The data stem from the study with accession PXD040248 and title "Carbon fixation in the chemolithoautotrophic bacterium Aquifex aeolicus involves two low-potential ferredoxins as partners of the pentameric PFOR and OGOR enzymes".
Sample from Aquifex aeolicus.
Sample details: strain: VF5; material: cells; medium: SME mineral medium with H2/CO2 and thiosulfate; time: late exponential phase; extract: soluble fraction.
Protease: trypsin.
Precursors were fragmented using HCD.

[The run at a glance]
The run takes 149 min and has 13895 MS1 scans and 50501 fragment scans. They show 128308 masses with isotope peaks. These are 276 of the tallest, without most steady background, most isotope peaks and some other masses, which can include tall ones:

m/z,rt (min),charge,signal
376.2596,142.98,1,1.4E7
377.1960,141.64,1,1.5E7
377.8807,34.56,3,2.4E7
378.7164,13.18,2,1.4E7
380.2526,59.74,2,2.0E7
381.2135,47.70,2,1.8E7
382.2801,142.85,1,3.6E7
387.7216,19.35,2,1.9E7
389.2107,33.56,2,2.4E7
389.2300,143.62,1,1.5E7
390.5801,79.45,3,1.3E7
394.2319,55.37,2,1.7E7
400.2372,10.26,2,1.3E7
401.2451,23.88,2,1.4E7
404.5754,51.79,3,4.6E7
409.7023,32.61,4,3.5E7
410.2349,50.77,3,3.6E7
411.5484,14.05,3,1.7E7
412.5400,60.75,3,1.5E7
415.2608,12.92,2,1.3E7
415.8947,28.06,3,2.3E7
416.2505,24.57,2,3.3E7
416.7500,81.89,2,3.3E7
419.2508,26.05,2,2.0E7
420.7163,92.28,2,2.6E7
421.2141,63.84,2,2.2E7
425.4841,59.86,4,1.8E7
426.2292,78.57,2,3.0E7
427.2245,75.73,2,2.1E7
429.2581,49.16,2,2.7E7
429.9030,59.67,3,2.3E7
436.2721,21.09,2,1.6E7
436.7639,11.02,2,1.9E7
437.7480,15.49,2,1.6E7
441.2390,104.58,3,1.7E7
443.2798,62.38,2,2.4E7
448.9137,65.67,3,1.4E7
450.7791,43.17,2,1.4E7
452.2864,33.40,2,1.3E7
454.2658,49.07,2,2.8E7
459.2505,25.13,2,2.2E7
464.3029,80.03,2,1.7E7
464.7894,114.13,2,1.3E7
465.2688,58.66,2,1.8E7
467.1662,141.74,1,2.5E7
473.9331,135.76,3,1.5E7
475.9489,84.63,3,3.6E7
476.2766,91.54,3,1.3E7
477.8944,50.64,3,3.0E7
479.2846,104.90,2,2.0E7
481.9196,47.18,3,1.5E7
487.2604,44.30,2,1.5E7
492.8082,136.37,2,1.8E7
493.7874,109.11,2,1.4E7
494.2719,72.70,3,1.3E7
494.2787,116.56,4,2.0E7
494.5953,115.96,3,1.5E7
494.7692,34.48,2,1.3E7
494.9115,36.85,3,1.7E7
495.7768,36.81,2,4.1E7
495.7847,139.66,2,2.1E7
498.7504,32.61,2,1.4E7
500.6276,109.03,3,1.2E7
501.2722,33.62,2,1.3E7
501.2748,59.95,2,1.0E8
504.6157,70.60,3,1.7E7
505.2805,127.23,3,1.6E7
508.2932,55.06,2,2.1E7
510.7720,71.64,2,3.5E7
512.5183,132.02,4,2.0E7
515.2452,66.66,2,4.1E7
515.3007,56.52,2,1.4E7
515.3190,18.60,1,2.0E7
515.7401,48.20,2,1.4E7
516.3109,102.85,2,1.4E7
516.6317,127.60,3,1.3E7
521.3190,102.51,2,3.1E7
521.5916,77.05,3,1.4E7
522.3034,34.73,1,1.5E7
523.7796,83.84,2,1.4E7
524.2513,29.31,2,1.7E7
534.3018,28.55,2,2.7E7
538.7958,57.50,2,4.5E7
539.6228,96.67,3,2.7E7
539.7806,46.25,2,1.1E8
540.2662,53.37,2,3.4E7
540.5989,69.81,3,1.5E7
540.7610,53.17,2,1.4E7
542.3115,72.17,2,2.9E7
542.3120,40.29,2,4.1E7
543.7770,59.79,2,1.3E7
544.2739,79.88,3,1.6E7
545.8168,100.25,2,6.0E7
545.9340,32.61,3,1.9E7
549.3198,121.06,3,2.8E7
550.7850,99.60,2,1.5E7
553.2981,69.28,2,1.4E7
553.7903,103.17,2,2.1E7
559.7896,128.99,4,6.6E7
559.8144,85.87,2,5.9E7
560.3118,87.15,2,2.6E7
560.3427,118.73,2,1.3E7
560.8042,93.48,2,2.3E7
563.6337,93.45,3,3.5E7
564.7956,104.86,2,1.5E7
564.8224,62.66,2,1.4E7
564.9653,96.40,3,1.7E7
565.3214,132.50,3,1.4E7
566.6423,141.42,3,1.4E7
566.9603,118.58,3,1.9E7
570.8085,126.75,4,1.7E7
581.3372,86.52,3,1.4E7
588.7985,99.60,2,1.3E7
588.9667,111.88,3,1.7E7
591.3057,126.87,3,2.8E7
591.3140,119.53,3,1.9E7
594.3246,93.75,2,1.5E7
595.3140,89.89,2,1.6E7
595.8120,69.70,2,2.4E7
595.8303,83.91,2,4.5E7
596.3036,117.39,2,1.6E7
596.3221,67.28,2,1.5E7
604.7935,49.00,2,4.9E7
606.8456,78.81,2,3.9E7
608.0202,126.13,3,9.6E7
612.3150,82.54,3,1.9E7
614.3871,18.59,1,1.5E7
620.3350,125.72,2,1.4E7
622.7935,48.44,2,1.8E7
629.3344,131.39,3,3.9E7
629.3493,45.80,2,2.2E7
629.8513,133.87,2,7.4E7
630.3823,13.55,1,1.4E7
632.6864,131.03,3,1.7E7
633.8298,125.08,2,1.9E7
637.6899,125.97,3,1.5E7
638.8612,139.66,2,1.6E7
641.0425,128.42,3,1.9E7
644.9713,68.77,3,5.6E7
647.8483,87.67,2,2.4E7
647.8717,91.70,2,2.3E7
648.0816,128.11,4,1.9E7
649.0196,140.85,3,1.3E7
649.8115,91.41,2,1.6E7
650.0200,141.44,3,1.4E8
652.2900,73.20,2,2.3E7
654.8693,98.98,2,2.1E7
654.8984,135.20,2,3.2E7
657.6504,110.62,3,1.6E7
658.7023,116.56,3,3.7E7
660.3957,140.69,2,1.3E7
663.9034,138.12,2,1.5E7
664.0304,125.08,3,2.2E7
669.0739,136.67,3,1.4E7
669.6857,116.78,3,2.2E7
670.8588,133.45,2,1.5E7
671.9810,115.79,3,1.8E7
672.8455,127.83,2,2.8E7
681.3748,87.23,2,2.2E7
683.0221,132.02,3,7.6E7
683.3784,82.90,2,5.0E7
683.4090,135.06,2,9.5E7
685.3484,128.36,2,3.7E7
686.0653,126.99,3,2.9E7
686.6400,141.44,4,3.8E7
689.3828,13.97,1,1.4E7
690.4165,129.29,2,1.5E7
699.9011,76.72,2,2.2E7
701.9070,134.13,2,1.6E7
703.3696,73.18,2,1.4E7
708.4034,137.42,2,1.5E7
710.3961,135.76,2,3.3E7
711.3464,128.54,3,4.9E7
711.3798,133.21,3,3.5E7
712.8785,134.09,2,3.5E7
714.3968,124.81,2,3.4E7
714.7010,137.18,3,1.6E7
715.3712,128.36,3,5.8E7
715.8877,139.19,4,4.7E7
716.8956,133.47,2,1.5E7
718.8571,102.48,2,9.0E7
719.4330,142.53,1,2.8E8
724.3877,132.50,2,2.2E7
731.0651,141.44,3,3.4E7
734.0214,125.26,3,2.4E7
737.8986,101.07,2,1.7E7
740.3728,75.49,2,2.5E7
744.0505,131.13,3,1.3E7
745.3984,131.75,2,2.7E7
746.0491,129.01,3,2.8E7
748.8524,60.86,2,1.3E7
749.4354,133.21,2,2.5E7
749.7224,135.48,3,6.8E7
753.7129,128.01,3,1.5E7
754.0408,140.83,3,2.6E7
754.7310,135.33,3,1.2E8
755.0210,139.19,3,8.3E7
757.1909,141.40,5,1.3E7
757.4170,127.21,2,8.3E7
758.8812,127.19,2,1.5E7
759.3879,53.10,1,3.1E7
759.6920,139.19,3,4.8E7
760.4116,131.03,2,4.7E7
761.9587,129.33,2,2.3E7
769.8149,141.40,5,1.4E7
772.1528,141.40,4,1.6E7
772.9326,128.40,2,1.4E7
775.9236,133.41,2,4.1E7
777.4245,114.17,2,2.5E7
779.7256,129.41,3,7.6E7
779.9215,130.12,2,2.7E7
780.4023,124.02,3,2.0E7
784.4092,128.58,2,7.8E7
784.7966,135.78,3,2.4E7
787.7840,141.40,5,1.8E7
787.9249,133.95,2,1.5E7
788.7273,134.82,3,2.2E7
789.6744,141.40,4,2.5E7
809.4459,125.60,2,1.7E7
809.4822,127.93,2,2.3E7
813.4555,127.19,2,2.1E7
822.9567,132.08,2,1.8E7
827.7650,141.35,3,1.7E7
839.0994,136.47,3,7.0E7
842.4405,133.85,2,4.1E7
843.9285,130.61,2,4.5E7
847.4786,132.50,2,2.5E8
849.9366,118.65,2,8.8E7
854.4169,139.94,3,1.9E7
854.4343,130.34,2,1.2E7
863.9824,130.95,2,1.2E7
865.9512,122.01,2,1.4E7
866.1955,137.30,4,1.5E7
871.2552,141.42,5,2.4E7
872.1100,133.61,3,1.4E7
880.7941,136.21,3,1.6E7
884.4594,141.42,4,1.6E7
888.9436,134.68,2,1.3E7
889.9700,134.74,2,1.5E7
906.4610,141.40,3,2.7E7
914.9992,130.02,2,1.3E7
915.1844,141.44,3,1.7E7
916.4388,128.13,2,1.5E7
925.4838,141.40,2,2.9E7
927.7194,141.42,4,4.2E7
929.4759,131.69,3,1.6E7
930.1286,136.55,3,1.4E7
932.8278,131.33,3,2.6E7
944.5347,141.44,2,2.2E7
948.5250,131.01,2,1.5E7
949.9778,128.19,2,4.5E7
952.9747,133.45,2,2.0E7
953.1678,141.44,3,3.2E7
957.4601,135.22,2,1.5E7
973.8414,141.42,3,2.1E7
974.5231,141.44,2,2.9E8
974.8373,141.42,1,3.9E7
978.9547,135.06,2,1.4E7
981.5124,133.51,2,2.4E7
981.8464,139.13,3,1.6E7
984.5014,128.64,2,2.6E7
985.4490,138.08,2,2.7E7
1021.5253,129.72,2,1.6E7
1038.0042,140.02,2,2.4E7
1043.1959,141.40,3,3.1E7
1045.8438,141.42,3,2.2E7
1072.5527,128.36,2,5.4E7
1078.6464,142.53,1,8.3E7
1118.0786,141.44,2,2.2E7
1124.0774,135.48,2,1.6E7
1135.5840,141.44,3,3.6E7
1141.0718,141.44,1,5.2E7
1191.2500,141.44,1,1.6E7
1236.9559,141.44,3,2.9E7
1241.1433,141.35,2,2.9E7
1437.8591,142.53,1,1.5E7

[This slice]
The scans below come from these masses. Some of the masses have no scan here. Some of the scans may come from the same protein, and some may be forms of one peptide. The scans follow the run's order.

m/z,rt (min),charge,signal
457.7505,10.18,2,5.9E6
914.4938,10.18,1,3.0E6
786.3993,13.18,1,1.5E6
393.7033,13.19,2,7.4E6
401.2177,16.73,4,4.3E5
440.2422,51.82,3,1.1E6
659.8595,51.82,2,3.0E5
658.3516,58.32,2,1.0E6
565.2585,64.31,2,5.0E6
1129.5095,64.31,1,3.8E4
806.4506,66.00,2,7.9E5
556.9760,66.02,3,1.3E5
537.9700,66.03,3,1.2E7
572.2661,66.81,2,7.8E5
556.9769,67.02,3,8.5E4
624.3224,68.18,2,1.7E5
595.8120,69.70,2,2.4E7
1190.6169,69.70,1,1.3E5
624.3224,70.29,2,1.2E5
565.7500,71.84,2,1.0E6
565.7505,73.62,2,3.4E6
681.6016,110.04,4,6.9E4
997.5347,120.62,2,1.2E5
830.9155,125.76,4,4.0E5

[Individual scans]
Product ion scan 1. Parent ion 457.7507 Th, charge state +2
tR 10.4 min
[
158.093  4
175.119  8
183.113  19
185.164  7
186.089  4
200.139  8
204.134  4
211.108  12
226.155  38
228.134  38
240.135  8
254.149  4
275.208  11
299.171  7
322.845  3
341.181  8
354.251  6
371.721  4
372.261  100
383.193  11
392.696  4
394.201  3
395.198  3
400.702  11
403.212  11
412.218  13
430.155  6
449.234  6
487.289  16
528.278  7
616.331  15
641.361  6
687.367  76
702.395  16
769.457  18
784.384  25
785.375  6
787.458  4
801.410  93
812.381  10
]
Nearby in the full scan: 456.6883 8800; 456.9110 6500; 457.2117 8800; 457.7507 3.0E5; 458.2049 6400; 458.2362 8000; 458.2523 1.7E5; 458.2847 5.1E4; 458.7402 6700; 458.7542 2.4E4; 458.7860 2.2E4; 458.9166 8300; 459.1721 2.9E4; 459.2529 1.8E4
Putative peptide: INAEDPKK 0.99
Identified fragments: 158.093 (internal-NA-CO); 186.089 (internal-NA); 200.139 (a2); 211.108 (b2-NH3); 226.155 (internal-PK); 228.134 (b2); 275.208 (y2); 299.171 (b3); 341.181 (internal-DPK); 354.251 (y3-H2O); 372.261 (y3); 392.696 (y7-NH3++); 430.155 (internal-NAED); 449.234 (p-NH3++); 487.289 (y4); 616.331 (y5); 687.367 (y6); 784.384 (y7-NH3); 801.410 (y7)

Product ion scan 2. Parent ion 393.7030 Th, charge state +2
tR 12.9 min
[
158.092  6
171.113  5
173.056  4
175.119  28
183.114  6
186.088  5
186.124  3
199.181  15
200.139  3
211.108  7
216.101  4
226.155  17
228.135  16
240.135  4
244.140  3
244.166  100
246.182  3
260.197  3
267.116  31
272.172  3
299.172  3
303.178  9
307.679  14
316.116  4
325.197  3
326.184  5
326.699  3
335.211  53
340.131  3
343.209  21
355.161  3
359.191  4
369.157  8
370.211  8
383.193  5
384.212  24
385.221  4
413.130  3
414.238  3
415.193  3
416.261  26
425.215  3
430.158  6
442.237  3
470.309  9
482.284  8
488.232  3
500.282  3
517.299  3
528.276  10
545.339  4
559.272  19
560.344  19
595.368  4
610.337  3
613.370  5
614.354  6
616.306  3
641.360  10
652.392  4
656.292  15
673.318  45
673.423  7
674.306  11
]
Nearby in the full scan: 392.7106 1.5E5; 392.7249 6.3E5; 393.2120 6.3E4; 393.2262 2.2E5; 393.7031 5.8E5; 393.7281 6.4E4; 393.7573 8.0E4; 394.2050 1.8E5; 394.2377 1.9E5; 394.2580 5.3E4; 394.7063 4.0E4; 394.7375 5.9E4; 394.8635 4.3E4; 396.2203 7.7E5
Relative to scan 1, the neutral mass is about 128.10 Da lighter. Shared peaks include scan 1's b2 and b3. Shifted by that mass: scan 1's y3 to 244.166 (y2 here), y4 to 359.191 (y3 here), y5 to 488.232 (y4 here), y6 to 559.272 (y5 here), y7 to 673.318 (y6 here).
Putative peptide: INAEDPK 0.99
Identified fragments: 200.139 (a2); 211.108 (b2-NH3); 226.155 (y2-H2O); 228.135 (b2); 244.166 (y2); 299.172 (b3); 316.116 (internal-AED); 359.191 (y3); 430.158 (internal-NAED); 488.232 (y4); 559.272 (y5); 656.292 (y6-NH3); 673.318 (y6)

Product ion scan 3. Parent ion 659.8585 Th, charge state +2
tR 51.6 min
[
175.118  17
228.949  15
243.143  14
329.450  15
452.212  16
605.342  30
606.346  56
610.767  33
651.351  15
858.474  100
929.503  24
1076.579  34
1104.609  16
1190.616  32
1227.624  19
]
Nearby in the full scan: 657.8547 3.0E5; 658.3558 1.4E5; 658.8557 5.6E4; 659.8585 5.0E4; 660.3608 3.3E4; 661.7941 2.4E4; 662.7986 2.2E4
Putative peptide: KNFAPSTGVIER 0.90
Identified fragments: 175.118 (y1); 243.143 (b2); 651.351 (p-NH3++); 858.474 (y8); 929.503 (y9); 1076.579 (y10); 1190.616 (y11)

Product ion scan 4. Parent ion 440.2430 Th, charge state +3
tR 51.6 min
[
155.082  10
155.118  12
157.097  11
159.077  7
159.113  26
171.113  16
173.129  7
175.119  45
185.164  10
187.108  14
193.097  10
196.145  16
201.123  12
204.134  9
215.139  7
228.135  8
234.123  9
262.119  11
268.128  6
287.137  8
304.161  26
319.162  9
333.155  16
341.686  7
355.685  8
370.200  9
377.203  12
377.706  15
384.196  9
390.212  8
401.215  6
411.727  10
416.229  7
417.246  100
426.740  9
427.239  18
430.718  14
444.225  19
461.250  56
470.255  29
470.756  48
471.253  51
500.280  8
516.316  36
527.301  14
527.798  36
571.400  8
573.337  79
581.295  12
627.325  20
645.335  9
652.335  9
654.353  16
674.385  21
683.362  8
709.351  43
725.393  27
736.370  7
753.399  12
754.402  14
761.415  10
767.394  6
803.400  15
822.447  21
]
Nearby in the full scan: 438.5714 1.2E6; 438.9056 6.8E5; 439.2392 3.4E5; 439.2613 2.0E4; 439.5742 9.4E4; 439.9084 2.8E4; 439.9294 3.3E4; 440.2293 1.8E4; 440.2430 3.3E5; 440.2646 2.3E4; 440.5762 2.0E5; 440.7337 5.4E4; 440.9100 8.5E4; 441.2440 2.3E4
Putative peptide: KNFAPSTGVIER 0.99
Identified fragments: 175.119 (y1); 287.137 (y2-NH3); 304.161 (y2); 333.155 (internal-NFA); 390.212 (b3); 417.246 (y3); 444.225 (b4-NH3); 461.250 (b4); 516.316 (y4); 573.337 (y5); 627.325 (b6-H2O); 645.335 (b6); 674.385 (y6); 761.415 (y7); 803.400 (b8)

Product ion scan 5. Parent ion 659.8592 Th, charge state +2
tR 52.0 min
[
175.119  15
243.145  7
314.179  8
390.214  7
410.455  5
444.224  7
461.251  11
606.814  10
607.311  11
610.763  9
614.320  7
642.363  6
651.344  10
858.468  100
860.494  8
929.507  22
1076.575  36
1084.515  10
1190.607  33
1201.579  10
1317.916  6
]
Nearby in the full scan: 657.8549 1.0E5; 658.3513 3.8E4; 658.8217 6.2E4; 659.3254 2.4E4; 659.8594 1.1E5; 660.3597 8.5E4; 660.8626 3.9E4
The same precursor as scan 3 and at about the same time. Recurring here: scan 3's b2, y1, y8, y9, y10 and y11.
Putative peptide: KNFAPSTGVIER 0.90
Identified fragments: 175.119 (y1); 243.145 (b2); 390.214 (b3); 444.224 (b4-NH3); 461.251 (b4); 651.344 (p-NH3++); 858.468 (y8); 929.507 (y9); 1076.575 (y10); 1190.607 (y11)

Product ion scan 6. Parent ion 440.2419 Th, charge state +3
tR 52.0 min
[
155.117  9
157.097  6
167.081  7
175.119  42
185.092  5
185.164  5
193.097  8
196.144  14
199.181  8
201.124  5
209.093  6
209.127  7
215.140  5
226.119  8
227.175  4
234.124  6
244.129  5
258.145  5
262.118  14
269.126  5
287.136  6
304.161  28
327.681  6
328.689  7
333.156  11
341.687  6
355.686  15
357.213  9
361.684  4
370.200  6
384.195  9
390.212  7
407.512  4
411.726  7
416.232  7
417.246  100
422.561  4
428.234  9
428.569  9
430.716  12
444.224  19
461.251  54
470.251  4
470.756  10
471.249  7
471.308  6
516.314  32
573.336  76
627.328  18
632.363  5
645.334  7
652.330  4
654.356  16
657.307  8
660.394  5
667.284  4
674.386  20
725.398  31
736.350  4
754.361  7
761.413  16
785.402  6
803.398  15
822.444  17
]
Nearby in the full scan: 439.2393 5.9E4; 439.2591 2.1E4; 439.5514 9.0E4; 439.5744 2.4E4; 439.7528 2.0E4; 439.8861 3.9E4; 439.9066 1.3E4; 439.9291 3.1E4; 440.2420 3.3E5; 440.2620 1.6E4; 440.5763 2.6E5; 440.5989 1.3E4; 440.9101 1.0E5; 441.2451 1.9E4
The same neutral mass as scan 5, in a different charge state and at about the same time. Shared peaks include that scan's b3, b4 and y1.
Putative peptide: KNFAPSTGVIER 0.99
Identified fragments: 157.097 (internal-GV); 167.081 (internal-PS-H2O); 175.119 (y1); 185.092 (internal-PS); 209.127 (y3++); 226.119 (b2-NH3); 234.124 (internal-NF-CO); 258.145 (internal-TGV); 262.118 (internal-NF); 287.136 (y2-NH3); 304.161 (y2); 328.689 (y6-H2O++); 333.156 (internal-NFA); 390.212 (b3); 417.246 (y3); 444.224 (b4-NH3); 461.251 (b4); 516.314 (y4); 573.336 (y5); 627.328 (b6-H2O); 645.334 (b6); 674.386 (y6); 761.413 (y7); 785.402 (b8-H2O); 803.398 (b8)

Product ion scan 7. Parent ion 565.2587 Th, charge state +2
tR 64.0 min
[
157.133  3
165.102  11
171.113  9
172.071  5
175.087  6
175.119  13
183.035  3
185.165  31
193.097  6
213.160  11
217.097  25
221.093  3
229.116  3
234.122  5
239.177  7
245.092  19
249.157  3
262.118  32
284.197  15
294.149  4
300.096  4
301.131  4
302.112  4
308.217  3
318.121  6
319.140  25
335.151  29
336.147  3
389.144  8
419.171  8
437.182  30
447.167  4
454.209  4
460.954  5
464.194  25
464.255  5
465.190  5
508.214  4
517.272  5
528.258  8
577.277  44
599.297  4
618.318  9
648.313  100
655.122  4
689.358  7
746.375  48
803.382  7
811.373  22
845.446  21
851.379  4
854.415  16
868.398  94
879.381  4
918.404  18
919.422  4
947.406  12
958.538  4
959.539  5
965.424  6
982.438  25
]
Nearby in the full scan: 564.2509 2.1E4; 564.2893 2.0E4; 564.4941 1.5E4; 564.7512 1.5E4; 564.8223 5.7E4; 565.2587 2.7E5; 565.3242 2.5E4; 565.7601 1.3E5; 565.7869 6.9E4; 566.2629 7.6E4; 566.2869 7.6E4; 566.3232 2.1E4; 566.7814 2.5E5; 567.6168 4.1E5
Putative peptide: FNGYAIEC[Carbamidomethyl]R 0.99
Identified fragments: 172.071 (internal-NG); 175.119 (y1); 193.097 (internal-GY-CO); 221.093 (internal-GY); 234.122 (a2); 245.092 (b2-NH3); 262.118 (b2); 301.131 (b3-H2O); 302.112 (b3-NH3); 318.121 (y2-NH3); 319.140 (b3); 335.151 (y2); 447.167 (y3-NH3); 464.194 (y3); 577.277 (y4); 648.313 (y5); 811.373 (y6); 851.379 (y7-NH3); 868.398 (y7); 965.424 (y8-NH3); 982.438 (y8)

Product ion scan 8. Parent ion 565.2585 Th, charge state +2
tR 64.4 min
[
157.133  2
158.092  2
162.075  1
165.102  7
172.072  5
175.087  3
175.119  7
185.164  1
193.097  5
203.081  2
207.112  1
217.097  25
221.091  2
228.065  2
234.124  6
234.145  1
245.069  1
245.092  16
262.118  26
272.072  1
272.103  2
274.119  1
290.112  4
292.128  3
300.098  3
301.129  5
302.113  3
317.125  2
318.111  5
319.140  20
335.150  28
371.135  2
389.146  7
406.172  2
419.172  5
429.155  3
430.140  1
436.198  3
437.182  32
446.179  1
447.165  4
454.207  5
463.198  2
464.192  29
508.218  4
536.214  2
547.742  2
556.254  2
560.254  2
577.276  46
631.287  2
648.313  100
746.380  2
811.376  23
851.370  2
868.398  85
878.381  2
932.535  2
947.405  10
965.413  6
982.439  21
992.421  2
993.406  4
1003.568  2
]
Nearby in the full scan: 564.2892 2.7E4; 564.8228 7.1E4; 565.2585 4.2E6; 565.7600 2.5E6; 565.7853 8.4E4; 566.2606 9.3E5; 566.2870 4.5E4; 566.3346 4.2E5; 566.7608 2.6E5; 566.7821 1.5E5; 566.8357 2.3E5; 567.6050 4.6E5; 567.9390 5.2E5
The same precursor as scan 7 and at about the same time. Shared peaks include that scan's y1, y2, y3, y4, y5, y6, y7 and y8.
Putative peptide: FNGYAIEC[Carbamidomethyl]R 0.99
Identified fragments: 158.092 (y1-NH3); 172.072 (internal-NG); 175.119 (y1); 193.097 (internal-GY-CO); 221.091 (internal-GY); 234.124 (a2); 245.092 (b2-NH3); 262.118 (b2); 292.128 (internal-GYA); 301.129 (b3-H2O); 302.113 (b3-NH3); 319.140 (b3); 335.150 (y2); 406.172 (internal-NGYA); 446.179 (y3-H2O); 447.165 (y3-NH3); 464.192 (y3); 536.214 (b5-NH3); 556.254 (p-H2O++); 560.254 (y4-NH3); 577.276 (y4); 631.287 (y5-NH3); 648.313 (y5); 811.376 (y6); 851.370 (y7-NH3); 868.398 (y7); 965.413 (y8-NH3); 982.439 (y8)

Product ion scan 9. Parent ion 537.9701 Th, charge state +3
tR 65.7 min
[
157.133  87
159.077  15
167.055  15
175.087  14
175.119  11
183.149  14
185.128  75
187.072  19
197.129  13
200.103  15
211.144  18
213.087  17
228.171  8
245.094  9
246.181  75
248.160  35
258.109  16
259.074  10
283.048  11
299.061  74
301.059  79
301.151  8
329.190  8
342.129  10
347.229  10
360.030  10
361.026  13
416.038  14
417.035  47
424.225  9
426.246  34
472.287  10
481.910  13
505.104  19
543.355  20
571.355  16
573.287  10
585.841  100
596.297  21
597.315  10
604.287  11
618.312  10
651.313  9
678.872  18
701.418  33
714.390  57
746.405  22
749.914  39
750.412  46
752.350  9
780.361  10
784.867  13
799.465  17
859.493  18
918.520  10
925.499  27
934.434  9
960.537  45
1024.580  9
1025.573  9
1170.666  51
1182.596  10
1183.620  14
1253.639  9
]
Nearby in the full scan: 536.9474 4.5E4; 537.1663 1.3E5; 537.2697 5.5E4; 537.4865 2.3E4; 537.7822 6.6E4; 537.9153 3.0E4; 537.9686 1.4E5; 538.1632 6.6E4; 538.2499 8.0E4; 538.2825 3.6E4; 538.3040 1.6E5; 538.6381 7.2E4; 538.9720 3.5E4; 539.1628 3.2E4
Putative peptide: IAAGEPLTIKQEDVK 0.99
Identified fragments: 157.133 (a2); 159.077 (internal-GE-CO); 183.149 (internal-PL-CO); 185.128 (b2); 187.072 (internal-GE); 200.103 (internal-AAG); 211.144 (internal-PL); 228.171 (a3); 246.181 (y2); 258.109 (internal-QE); 424.225 (b5-H2O); 585.841 (y10++); 618.312 (y5); 678.872 (y12++); 714.390 (y13++); 746.405 (y6); 749.914 (y14++); 750.412 (y14++ iso1); 859.493 (y7); 960.537 (y8); 1170.666 (y10)

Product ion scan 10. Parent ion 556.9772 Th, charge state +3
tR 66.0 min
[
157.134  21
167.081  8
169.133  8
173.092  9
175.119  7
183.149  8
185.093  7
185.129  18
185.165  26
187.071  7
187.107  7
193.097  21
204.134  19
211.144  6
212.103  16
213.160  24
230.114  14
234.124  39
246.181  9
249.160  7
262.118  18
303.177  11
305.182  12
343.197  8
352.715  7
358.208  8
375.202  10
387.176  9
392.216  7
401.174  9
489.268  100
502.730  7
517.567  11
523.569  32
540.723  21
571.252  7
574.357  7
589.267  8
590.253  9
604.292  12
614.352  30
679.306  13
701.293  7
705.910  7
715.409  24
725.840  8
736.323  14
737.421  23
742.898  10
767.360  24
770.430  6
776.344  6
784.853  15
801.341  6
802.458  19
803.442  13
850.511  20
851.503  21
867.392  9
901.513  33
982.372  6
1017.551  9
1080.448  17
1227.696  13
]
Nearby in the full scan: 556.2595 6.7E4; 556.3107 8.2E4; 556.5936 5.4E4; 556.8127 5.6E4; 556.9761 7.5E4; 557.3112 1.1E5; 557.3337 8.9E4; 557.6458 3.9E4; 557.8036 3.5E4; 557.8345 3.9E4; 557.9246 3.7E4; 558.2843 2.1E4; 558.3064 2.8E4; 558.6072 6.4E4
Putative peptide: IAAGEPLTIKQE[Carbamidomethyl]DVK 0.15; IAAGEPLTIKQED[Carbamidomethyl]VK 0.15; IAAGEPLTIK[Carbamidomethyl]QEDVK 0.05
The doubt is over which residue is modified.
Identified fragments (top candidate): 157.134 (a2); 185.129 (b2); 246.181 (y2); 343.197 (y3-H2O); 614.352 (y10++); 742.898 (y13++); 1017.551 (y8); 1227.696 (y10)

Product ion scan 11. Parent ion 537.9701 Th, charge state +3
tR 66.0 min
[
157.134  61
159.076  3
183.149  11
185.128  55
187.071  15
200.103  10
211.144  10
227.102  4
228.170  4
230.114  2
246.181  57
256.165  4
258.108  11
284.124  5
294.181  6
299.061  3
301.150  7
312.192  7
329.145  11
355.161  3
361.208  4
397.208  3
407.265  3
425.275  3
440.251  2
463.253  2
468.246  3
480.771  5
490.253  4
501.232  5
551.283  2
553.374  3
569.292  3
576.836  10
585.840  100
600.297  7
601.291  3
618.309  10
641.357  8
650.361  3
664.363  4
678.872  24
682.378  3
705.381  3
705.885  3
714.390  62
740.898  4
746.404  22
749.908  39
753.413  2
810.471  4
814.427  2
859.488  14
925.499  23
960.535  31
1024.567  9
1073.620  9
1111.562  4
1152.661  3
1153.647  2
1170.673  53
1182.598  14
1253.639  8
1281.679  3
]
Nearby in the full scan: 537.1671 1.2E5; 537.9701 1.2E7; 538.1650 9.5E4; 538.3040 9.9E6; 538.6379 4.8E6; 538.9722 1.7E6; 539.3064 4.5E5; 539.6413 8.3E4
Same precursor as scan 9 and at about the same time. Recurring here: scan 9's y6, y7, y8, y10, y10++, y12++, y13++ and y14++.
Putative peptide: IAAGEPLTIKQEDVK 0.99
Identified fragments: 157.134 (a2); 159.076 (internal-GE-CO); 183.149 (internal-PL-CO); 185.128 (b2); 187.071 (internal-GE); 200.103 (internal-AAG); 211.144 (internal-PL); 227.102 (internal-EP); 228.170 (a3); 230.114 (internal-QE-CO); 246.181 (y2); 256.165 (b3); 258.108 (internal-QE); 284.124 (internal-GEP); 294.181 (internal-PLT-H2O); 312.192 (internal-PLT); 329.145 (internal-AAGE); 355.161 (internal-AGEP); 361.208 (y3); 397.208 (internal-GEPL); 425.275 (internal-PLTI); 480.771 (y8++); 490.253 (y4); 501.232 (internal-KQED); 553.374 (internal-PLTIK); 576.836 (y10-H2O++); 585.840 (y10++); 600.297 (y5-H2O); 618.309 (y5); 641.357 (y11-H2O++); 650.361 (y11++); 678.872 (y12++); 705.381 (y13-H2O++); 705.885 (y13-H2O++ iso1); 714.390 (y13++); 740.898 (y14-H2O++); 746.404 (y6); 749.908 (y14++); 753.413 (b8); 859.488 (y7); 960.535 (y8); 1073.620 (y9); 1152.661 (y10-H2O); 1153.647 (y10-NH3); 1170.673 (y10)

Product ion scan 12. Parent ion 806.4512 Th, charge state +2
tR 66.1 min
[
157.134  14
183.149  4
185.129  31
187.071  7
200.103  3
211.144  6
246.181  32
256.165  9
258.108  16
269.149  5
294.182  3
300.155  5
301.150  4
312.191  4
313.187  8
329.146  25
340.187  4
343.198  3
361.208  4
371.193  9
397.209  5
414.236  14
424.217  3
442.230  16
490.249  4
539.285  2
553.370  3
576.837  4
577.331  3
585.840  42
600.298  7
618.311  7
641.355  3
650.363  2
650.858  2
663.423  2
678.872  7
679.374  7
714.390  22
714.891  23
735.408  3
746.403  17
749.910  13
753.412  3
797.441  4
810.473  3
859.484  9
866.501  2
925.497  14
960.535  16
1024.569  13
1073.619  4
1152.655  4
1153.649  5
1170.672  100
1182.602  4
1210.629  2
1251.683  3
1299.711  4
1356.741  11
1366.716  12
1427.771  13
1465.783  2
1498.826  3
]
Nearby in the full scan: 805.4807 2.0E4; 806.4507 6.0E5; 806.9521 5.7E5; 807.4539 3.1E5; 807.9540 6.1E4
The same neutral mass as scan 9, in a different charge state and at about the same time. The peaks in common include that scan's y6, y7, y8, y10, y10++, y12++, y13++ and y14++.
Putative peptide: IAAGEPLTIKQEDVK 0.99
Identified fragments: 157.134 (a2); 183.149 (internal-PL-CO); 185.129 (b2); 187.071 (internal-GE); 200.103 (internal-AAG); 211.144 (internal-PL); 246.181 (y2); 256.165 (b3); 258.108 (internal-QE); 294.182 (internal-PLT-H2O); 312.191 (internal-PLT); 313.187 (b4); 329.146 (internal-AAGE); 340.187 (internal-EPL); 343.198 (y3-H2O); 361.208 (y3); 397.209 (internal-GEPL); 414.236 (a5); 424.217 (b5-H2O); 442.230 (b5); 490.249 (y4); 539.285 (b6); 553.370 (internal-PLTIK); 576.837 (y10-H2O++); 577.331 (y10-NH3++); 585.840 (y10++); 600.298 (y5-H2O); 618.311 (y5); 641.355 (y11-H2O++); 650.363 (y11++); 678.872 (y12++); 679.374 (y12++ iso1); 714.390 (y13++); 714.891 (y13++ iso1); 735.408 (b8-H2O); 746.403 (y6); 749.910 (y14++); 753.412 (b8); 797.441 (p-H2O++); 859.484 (y7); 866.501 (b9); 960.535 (y8); 1073.619 (y9); 1152.655 (y10-H2O); 1153.649 (y10-NH3); 1170.672 (y10); 1251.683 (b12); 1299.711 (y11); 1356.741 (y12); 1366.716 (b13); 1427.771 (y13); 1465.783 (b14); 1498.826 (y14)

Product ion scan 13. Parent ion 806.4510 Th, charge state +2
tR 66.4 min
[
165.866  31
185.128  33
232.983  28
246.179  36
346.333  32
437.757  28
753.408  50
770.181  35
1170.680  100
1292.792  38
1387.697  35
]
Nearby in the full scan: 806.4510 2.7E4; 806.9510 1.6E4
Same precursor as scan 12 and at about the same time. The peaks in common include that scan's b2, b8, y2 and y10.
Putative peptide: IAAGEPLTIKQEDVK 0.90
Identified fragments: 185.128 (b2); 246.179 (y2); 753.408 (b8); 1170.680 (y10)

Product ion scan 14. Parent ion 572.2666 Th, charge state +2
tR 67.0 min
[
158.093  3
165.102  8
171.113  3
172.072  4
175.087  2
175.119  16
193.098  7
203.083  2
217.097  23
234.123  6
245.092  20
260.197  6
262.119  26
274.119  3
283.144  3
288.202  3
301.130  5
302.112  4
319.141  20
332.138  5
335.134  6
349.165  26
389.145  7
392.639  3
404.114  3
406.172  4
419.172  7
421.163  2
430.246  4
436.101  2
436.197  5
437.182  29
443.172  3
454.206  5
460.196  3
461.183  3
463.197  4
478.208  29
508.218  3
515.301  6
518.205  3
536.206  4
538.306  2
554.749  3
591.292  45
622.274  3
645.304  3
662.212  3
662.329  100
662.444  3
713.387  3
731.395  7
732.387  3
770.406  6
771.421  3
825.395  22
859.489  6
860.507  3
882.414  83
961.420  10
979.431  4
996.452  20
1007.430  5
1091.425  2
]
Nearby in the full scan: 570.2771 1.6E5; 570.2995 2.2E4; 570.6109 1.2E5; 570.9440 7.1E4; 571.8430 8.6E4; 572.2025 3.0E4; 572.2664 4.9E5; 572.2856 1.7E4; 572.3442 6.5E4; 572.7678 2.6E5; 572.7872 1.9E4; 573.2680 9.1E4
Compared with scan 7, the neutral mass is about 14.02 Da heavier. Recurring here: scan 7's b2, b3 and y1. Shifted by that mass: that scan's y2 to 349.165, y3 to 478.208, y4 to 591.292, y5 to 662.329, y6 to 825.395.
Putative peptide: FNGYAIEC[Propionamide]R 0.90
Identified fragments: 158.093 (y1-NH3); 172.072 (internal-NG); 175.119 (y1); 234.123 (a2); 245.092 (b2-NH3); 262.119 (b2); 301.130 (b3-H2O); 302.112 (b3-NH3); 319.141 (b3); 332.138 (y2-NH3); 335.134 (internal-NGY); 349.165 (y2); 406.172 (internal-NGYA); 460.196 (y3-H2O); 461.183 (y3-NH3); 478.208 (y3); 591.292 (y4); 645.304 (y5-NH3); 662.329 (y5); 825.395 (y6); 882.414 (y7); 979.431 (y8-NH3); 996.452 (y8)

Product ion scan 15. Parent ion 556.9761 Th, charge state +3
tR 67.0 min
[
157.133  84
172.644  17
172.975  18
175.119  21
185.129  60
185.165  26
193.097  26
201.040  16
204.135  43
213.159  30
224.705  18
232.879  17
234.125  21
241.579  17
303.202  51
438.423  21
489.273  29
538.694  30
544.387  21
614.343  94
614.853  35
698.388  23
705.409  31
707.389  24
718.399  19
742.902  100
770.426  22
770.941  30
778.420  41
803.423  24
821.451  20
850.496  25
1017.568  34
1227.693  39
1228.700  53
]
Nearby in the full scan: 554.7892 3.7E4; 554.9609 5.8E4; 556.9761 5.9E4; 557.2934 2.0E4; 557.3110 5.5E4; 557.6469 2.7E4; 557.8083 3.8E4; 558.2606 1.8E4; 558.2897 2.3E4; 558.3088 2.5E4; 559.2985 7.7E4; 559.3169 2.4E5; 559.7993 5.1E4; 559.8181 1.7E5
Putative peptide: unknown

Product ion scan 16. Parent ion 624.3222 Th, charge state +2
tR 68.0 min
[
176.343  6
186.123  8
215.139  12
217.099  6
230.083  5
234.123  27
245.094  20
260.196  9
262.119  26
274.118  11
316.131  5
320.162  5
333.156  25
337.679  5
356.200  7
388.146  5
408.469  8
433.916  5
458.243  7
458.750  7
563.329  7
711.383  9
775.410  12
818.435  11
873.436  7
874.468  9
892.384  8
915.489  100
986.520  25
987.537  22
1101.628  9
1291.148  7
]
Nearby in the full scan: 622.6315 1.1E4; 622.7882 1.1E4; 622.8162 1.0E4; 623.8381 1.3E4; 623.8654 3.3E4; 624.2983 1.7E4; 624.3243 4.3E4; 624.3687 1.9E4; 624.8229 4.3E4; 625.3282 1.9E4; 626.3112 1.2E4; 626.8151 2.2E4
Putative peptide: NFAPSTGVIE[Carbamidomethyl]R 0.35
Identified fragments: 234.123 (a2); 245.094 (b2-NH3); 262.119 (b2); 316.131 (b3-NH3); 333.156 (b3); 458.243 (y8++); 818.435 (y7); 915.489 (y8); 986.520 (y9)

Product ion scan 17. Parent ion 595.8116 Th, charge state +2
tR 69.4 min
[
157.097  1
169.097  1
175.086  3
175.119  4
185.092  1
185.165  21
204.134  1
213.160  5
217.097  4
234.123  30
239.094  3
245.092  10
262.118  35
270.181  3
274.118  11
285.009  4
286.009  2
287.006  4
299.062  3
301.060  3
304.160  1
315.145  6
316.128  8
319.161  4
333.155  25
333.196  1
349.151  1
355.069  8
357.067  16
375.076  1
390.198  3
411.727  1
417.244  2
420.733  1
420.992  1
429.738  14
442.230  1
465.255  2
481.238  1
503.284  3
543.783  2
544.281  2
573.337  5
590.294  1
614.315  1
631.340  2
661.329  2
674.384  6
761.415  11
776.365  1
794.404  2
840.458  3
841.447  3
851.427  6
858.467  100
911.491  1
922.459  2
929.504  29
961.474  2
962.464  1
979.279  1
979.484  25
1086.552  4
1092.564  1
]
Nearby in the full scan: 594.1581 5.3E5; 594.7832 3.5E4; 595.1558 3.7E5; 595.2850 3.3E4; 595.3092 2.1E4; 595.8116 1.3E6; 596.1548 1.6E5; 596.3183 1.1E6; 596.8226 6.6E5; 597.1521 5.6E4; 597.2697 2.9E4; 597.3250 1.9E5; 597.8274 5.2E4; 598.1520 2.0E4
Relative to scan 3, the neutral mass is about 128.09 Da lighter. Recurring here: that scan's y1, y8 and y9.
Putative peptide: NFAPSTGVIER 0.99
Identified fragments: 157.097 (internal-GV); 169.097 (internal-AP); 175.119 (y1); 185.092 (internal-PS); 185.165 (internal-VI-CO); 213.160 (internal-VI); 234.123 (a2); 245.092 (b2-NH3); 262.118 (b2); 270.181 (internal-GVI); 304.160 (y2); 315.145 (b3-H2O); 316.128 (b3-NH3); 333.155 (b3); 417.244 (y3); 420.733 (y8-H2O++); 429.738 (y8++); 442.230 (internal-PSTGV); 465.255 (y9++); 573.337 (y5); 674.384 (y6); 761.415 (y7); 840.458 (y8-H2O); 841.447 (y8-NH3); 858.467 (y8); 911.491 (y9-H2O); 929.504 (y9)

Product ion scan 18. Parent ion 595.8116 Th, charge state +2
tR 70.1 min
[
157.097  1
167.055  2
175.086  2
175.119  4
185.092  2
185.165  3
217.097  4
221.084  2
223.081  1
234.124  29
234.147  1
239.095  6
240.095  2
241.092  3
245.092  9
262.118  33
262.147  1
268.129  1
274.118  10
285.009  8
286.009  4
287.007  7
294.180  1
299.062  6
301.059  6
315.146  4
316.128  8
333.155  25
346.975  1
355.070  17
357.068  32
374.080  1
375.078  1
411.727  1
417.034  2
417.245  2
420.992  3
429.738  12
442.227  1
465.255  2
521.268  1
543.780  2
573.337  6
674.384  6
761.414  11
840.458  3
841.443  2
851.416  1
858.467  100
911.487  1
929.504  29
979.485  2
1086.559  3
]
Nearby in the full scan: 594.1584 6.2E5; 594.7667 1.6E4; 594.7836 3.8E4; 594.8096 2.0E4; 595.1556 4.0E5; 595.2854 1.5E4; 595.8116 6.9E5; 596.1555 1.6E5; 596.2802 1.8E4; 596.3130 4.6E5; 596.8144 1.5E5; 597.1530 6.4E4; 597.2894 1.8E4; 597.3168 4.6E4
The same precursor as scan 17. Shared peaks include that scan's y3, y5, y6, y7, y8, y8++, y9 and y9++.
Putative peptide: NFAPSTGVIER 0.99
Identified fragments: 157.097 (internal-GV); 175.119 (y1); 185.092 (internal-PS); 234.124 (a2); 245.092 (b2-NH3); 262.118 (b2); 315.146 (b3-H2O); 316.128 (b3-NH3); 333.155 (b3); 417.245 (y3); 429.738 (y8++); 442.227 (internal-PSTGV); 465.255 (y9++); 573.337 (y5); 674.384 (y6); 761.414 (y7); 840.458 (y8-H2O); 841.443 (y8-NH3); 858.467 (y8); 911.487 (y9-H2O); 929.504 (y9)

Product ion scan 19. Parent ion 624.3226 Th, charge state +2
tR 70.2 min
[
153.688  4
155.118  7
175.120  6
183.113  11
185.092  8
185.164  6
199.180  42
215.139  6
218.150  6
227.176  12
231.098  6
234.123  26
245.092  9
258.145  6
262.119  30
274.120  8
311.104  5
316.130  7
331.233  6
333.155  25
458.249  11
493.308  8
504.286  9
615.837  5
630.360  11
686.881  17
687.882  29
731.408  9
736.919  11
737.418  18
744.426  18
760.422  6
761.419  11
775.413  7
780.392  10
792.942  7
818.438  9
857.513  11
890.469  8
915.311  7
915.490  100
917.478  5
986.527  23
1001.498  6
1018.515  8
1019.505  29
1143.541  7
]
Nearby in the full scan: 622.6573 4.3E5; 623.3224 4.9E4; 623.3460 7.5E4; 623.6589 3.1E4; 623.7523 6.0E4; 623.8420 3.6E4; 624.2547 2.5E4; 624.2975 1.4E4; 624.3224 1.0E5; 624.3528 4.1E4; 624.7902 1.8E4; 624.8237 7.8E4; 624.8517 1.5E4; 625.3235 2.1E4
Compared with scan 17, this peptide measures about 57.02 Da heavier. Shared peaks include scan 17's b2, b3 and y1. Moved by the same mass, divided by the ion's charge: that scan's y5 to 630.360, y6 to 731.408, y7 to 818.438, y8 to 915.490, y8++ to 458.249.
Putative peptide: NFAPSTGVIE[Carbamidomethyl]R 0.70
Identified fragments: 175.120 (y1); 185.092 (internal-PS); 234.123 (a2); 245.092 (b2-NH3); 258.145 (internal-TGV); 262.119 (b2); 316.130 (b3-NH3); 333.155 (b3); 458.249 (y8++); 630.360 (y5); 731.408 (y6); 818.438 (y7); 915.490 (y8); 986.527 (y9)

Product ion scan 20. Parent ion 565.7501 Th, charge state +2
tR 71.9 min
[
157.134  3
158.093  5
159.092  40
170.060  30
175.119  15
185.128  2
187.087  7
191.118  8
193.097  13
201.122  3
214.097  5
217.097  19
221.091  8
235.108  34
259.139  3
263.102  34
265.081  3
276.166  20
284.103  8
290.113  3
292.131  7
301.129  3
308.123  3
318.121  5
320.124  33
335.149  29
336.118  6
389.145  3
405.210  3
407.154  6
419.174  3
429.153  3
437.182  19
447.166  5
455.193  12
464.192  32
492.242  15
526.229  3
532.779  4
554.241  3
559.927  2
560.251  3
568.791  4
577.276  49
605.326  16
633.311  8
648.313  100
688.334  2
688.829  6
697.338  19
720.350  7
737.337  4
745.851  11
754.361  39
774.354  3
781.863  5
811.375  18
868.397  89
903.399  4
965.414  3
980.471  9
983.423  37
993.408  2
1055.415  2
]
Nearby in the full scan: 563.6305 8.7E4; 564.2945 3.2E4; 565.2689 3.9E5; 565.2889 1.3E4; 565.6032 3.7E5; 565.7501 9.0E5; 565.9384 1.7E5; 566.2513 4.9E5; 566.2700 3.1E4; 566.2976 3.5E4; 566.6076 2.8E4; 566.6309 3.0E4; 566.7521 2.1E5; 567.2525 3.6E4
Relative to scan 7, this peptide measures about 0.98 Da heavier. The peaks in common include scan 7's y1, y2, y3, y4, y5, y6 and y7. Moved by the same mass: scan 7's b2 to 263.102, b3 to 320.124, y8 to 983.423.
Putative peptide: FN[Deamidated]GYAIEC[Carbamidomethyl]R 0.99
Identified fragments: 157.134 (internal-AI-CO); 158.093 (y1-NH3); 175.119 (y1); 185.128 (internal-AI); 193.097 (internal-GY-CO); 221.091 (internal-GY); 235.108 (a2); 263.102 (b2); 292.131 (a3); 318.121 (y2-NH3); 320.124 (b3); 335.149 (y2); 336.118 (internal-N[Deamidated]GY); 407.154 (internal-N[Deamidated]GYA); 447.166 (y3-NH3); 464.192 (y3); 560.251 (y4-NH3); 577.276 (y4); 648.313 (y5); 811.375 (y6); 868.397 (y7); 965.414 (y8-H2O); 983.423 (y8)

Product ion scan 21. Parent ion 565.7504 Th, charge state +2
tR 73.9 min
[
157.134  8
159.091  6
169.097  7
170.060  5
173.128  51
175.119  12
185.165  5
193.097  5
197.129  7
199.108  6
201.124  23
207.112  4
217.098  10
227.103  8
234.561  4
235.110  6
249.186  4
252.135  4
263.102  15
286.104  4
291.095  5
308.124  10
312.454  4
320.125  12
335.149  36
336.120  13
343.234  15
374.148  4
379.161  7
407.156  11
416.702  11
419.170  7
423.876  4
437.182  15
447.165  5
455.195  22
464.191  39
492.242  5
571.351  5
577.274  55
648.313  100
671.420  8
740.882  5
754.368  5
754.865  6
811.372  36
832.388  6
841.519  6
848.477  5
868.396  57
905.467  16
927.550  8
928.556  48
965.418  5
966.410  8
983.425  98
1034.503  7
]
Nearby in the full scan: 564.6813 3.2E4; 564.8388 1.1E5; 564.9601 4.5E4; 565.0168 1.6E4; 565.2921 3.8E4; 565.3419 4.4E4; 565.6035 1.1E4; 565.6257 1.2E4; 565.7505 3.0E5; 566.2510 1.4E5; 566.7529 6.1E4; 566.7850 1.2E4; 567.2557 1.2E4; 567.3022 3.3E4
Same precursor as scan 20, but 2 min later. Recurring here: scan 20's y1, y2, y3, y4, y5, y6, y7 and y8.
Putative peptide: FN[Deamidated]GYAIEC[Carbamidomethyl]R 0.99
Identified fragments: 175.119 (y1); 235.110 (a2); 263.102 (b2); 320.125 (b3); 335.149 (y2); 336.120 (internal-N[Deamidated]GY); 407.156 (internal-N[Deamidated]GYA); 447.165 (y3-NH3); 464.191 (y3); 577.274 (y4); 648.313 (y5); 811.372 (y6); 868.396 (y7); 965.418 (y8-H2O); 983.425 (y8)

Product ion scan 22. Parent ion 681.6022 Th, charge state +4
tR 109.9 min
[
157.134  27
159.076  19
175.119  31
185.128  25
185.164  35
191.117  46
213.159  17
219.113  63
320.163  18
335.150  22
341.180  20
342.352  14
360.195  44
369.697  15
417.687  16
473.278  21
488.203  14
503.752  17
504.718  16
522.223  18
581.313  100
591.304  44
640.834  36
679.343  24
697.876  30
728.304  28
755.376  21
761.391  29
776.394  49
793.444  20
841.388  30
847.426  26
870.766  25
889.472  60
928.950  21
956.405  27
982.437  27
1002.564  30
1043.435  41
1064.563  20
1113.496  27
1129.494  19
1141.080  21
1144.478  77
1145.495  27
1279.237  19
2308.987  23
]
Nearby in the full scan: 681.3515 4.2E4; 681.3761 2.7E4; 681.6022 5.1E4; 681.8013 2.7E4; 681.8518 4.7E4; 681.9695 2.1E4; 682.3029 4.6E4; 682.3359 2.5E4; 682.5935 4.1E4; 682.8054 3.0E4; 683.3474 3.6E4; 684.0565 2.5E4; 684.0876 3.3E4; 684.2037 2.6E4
Putative peptide: IAAGEPLTIKQEDVKFNGYAIEC[Carbamidomethyl]R as its M+1 isotope 0.90
Identified fragments: 157.134 (a2); 175.119 (y1); 185.128 (b2); 335.150 (y2); 928.950 (y15++); 982.437 (y8); 1064.563 (b20-H2O++); 1129.494 (y9); 1141.080 (y19++)

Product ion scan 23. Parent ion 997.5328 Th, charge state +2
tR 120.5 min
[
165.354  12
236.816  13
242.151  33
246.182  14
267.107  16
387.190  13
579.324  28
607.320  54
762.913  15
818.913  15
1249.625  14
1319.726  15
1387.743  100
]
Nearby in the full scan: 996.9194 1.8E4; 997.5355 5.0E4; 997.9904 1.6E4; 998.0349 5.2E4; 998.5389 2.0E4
Putative peptide: IQVEHPVSEMVTGIDIVK 0.75; IQVEHPVTEMVTGVDIVK 0.15
The evidence is split between these peptides.
Identified fragments (top candidate): 242.151 (b2); 246.182 (y2); 267.107 (internal-EH); 387.190 (internal-TGID); 579.324 (a5); 607.320 (b5); 762.913 (y14++); 818.913 (y15-NH3++); 1249.625 (b11); 1387.743 (y13)

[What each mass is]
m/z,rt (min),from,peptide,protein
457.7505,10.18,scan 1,INAEDPKK,pycB
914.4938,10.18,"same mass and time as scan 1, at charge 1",INAEDPKK,pycB
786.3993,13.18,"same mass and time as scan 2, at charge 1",INAEDPK,pycB
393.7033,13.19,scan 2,INAEDPK,pycB
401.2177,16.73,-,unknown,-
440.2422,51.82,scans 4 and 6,KNFAPSTGVIER,pycB
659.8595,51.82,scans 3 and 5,KNFAPSTGVIER,pycB
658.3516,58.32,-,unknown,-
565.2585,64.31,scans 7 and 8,FNGYAIEC[Carbamidomethyl]R,pycB
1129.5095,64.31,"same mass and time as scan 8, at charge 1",FNGYAIEC[Carbamidomethyl]R,pycB
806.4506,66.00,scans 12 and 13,IAAGEPLTIKQEDVK,pycB
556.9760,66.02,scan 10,IAAGEPLTIKQE[Carbamidomethyl]DVK (only a guess),"pycB, if the peptide is right"
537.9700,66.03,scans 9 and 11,IAAGEPLTIKQEDVK,pycB
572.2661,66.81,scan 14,FNGYAIEC[Propionamide]R,pycB
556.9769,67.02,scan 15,unknown,-
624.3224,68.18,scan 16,NFAPSTGVIE[Carbamidomethyl]R (only a guess),"pycB, if the peptide is right"
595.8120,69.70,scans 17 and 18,NFAPSTGVIER,pycB
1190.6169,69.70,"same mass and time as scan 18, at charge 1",NFAPSTGVIER,pycB
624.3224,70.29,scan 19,NFAPSTGVIE[Carbamidomethyl]R (uncertain),"pycB, if the peptide is right"
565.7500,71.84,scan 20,FN[Deamidated]GYAIEC[Carbamidomethyl]R,pycB
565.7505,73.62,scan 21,FN[Deamidated]GYAIEC[Carbamidomethyl]R,pycB
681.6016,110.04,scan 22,IAAGEPLTIKQEDVKFNGYAIEC[Carbamidomethyl]R as its M+1 isotope,pycB
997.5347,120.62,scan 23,IQVEHPVSEMVTGIDIVK (uncertain),"pycB, if the peptide is right"
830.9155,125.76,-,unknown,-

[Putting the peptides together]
- Scans 1, 2, 3, 4, 5, 6, 7, 8, 9, 11, 12, 13, 14, 17, 18, 20, 21 and 22: 7 peptides of Pyruvate carboxylase n-terminal domain (pycB, O67483). These scans cover residues 314-356 of its 472 residues. Scans 10, 16, 19 and 23 may belong here too.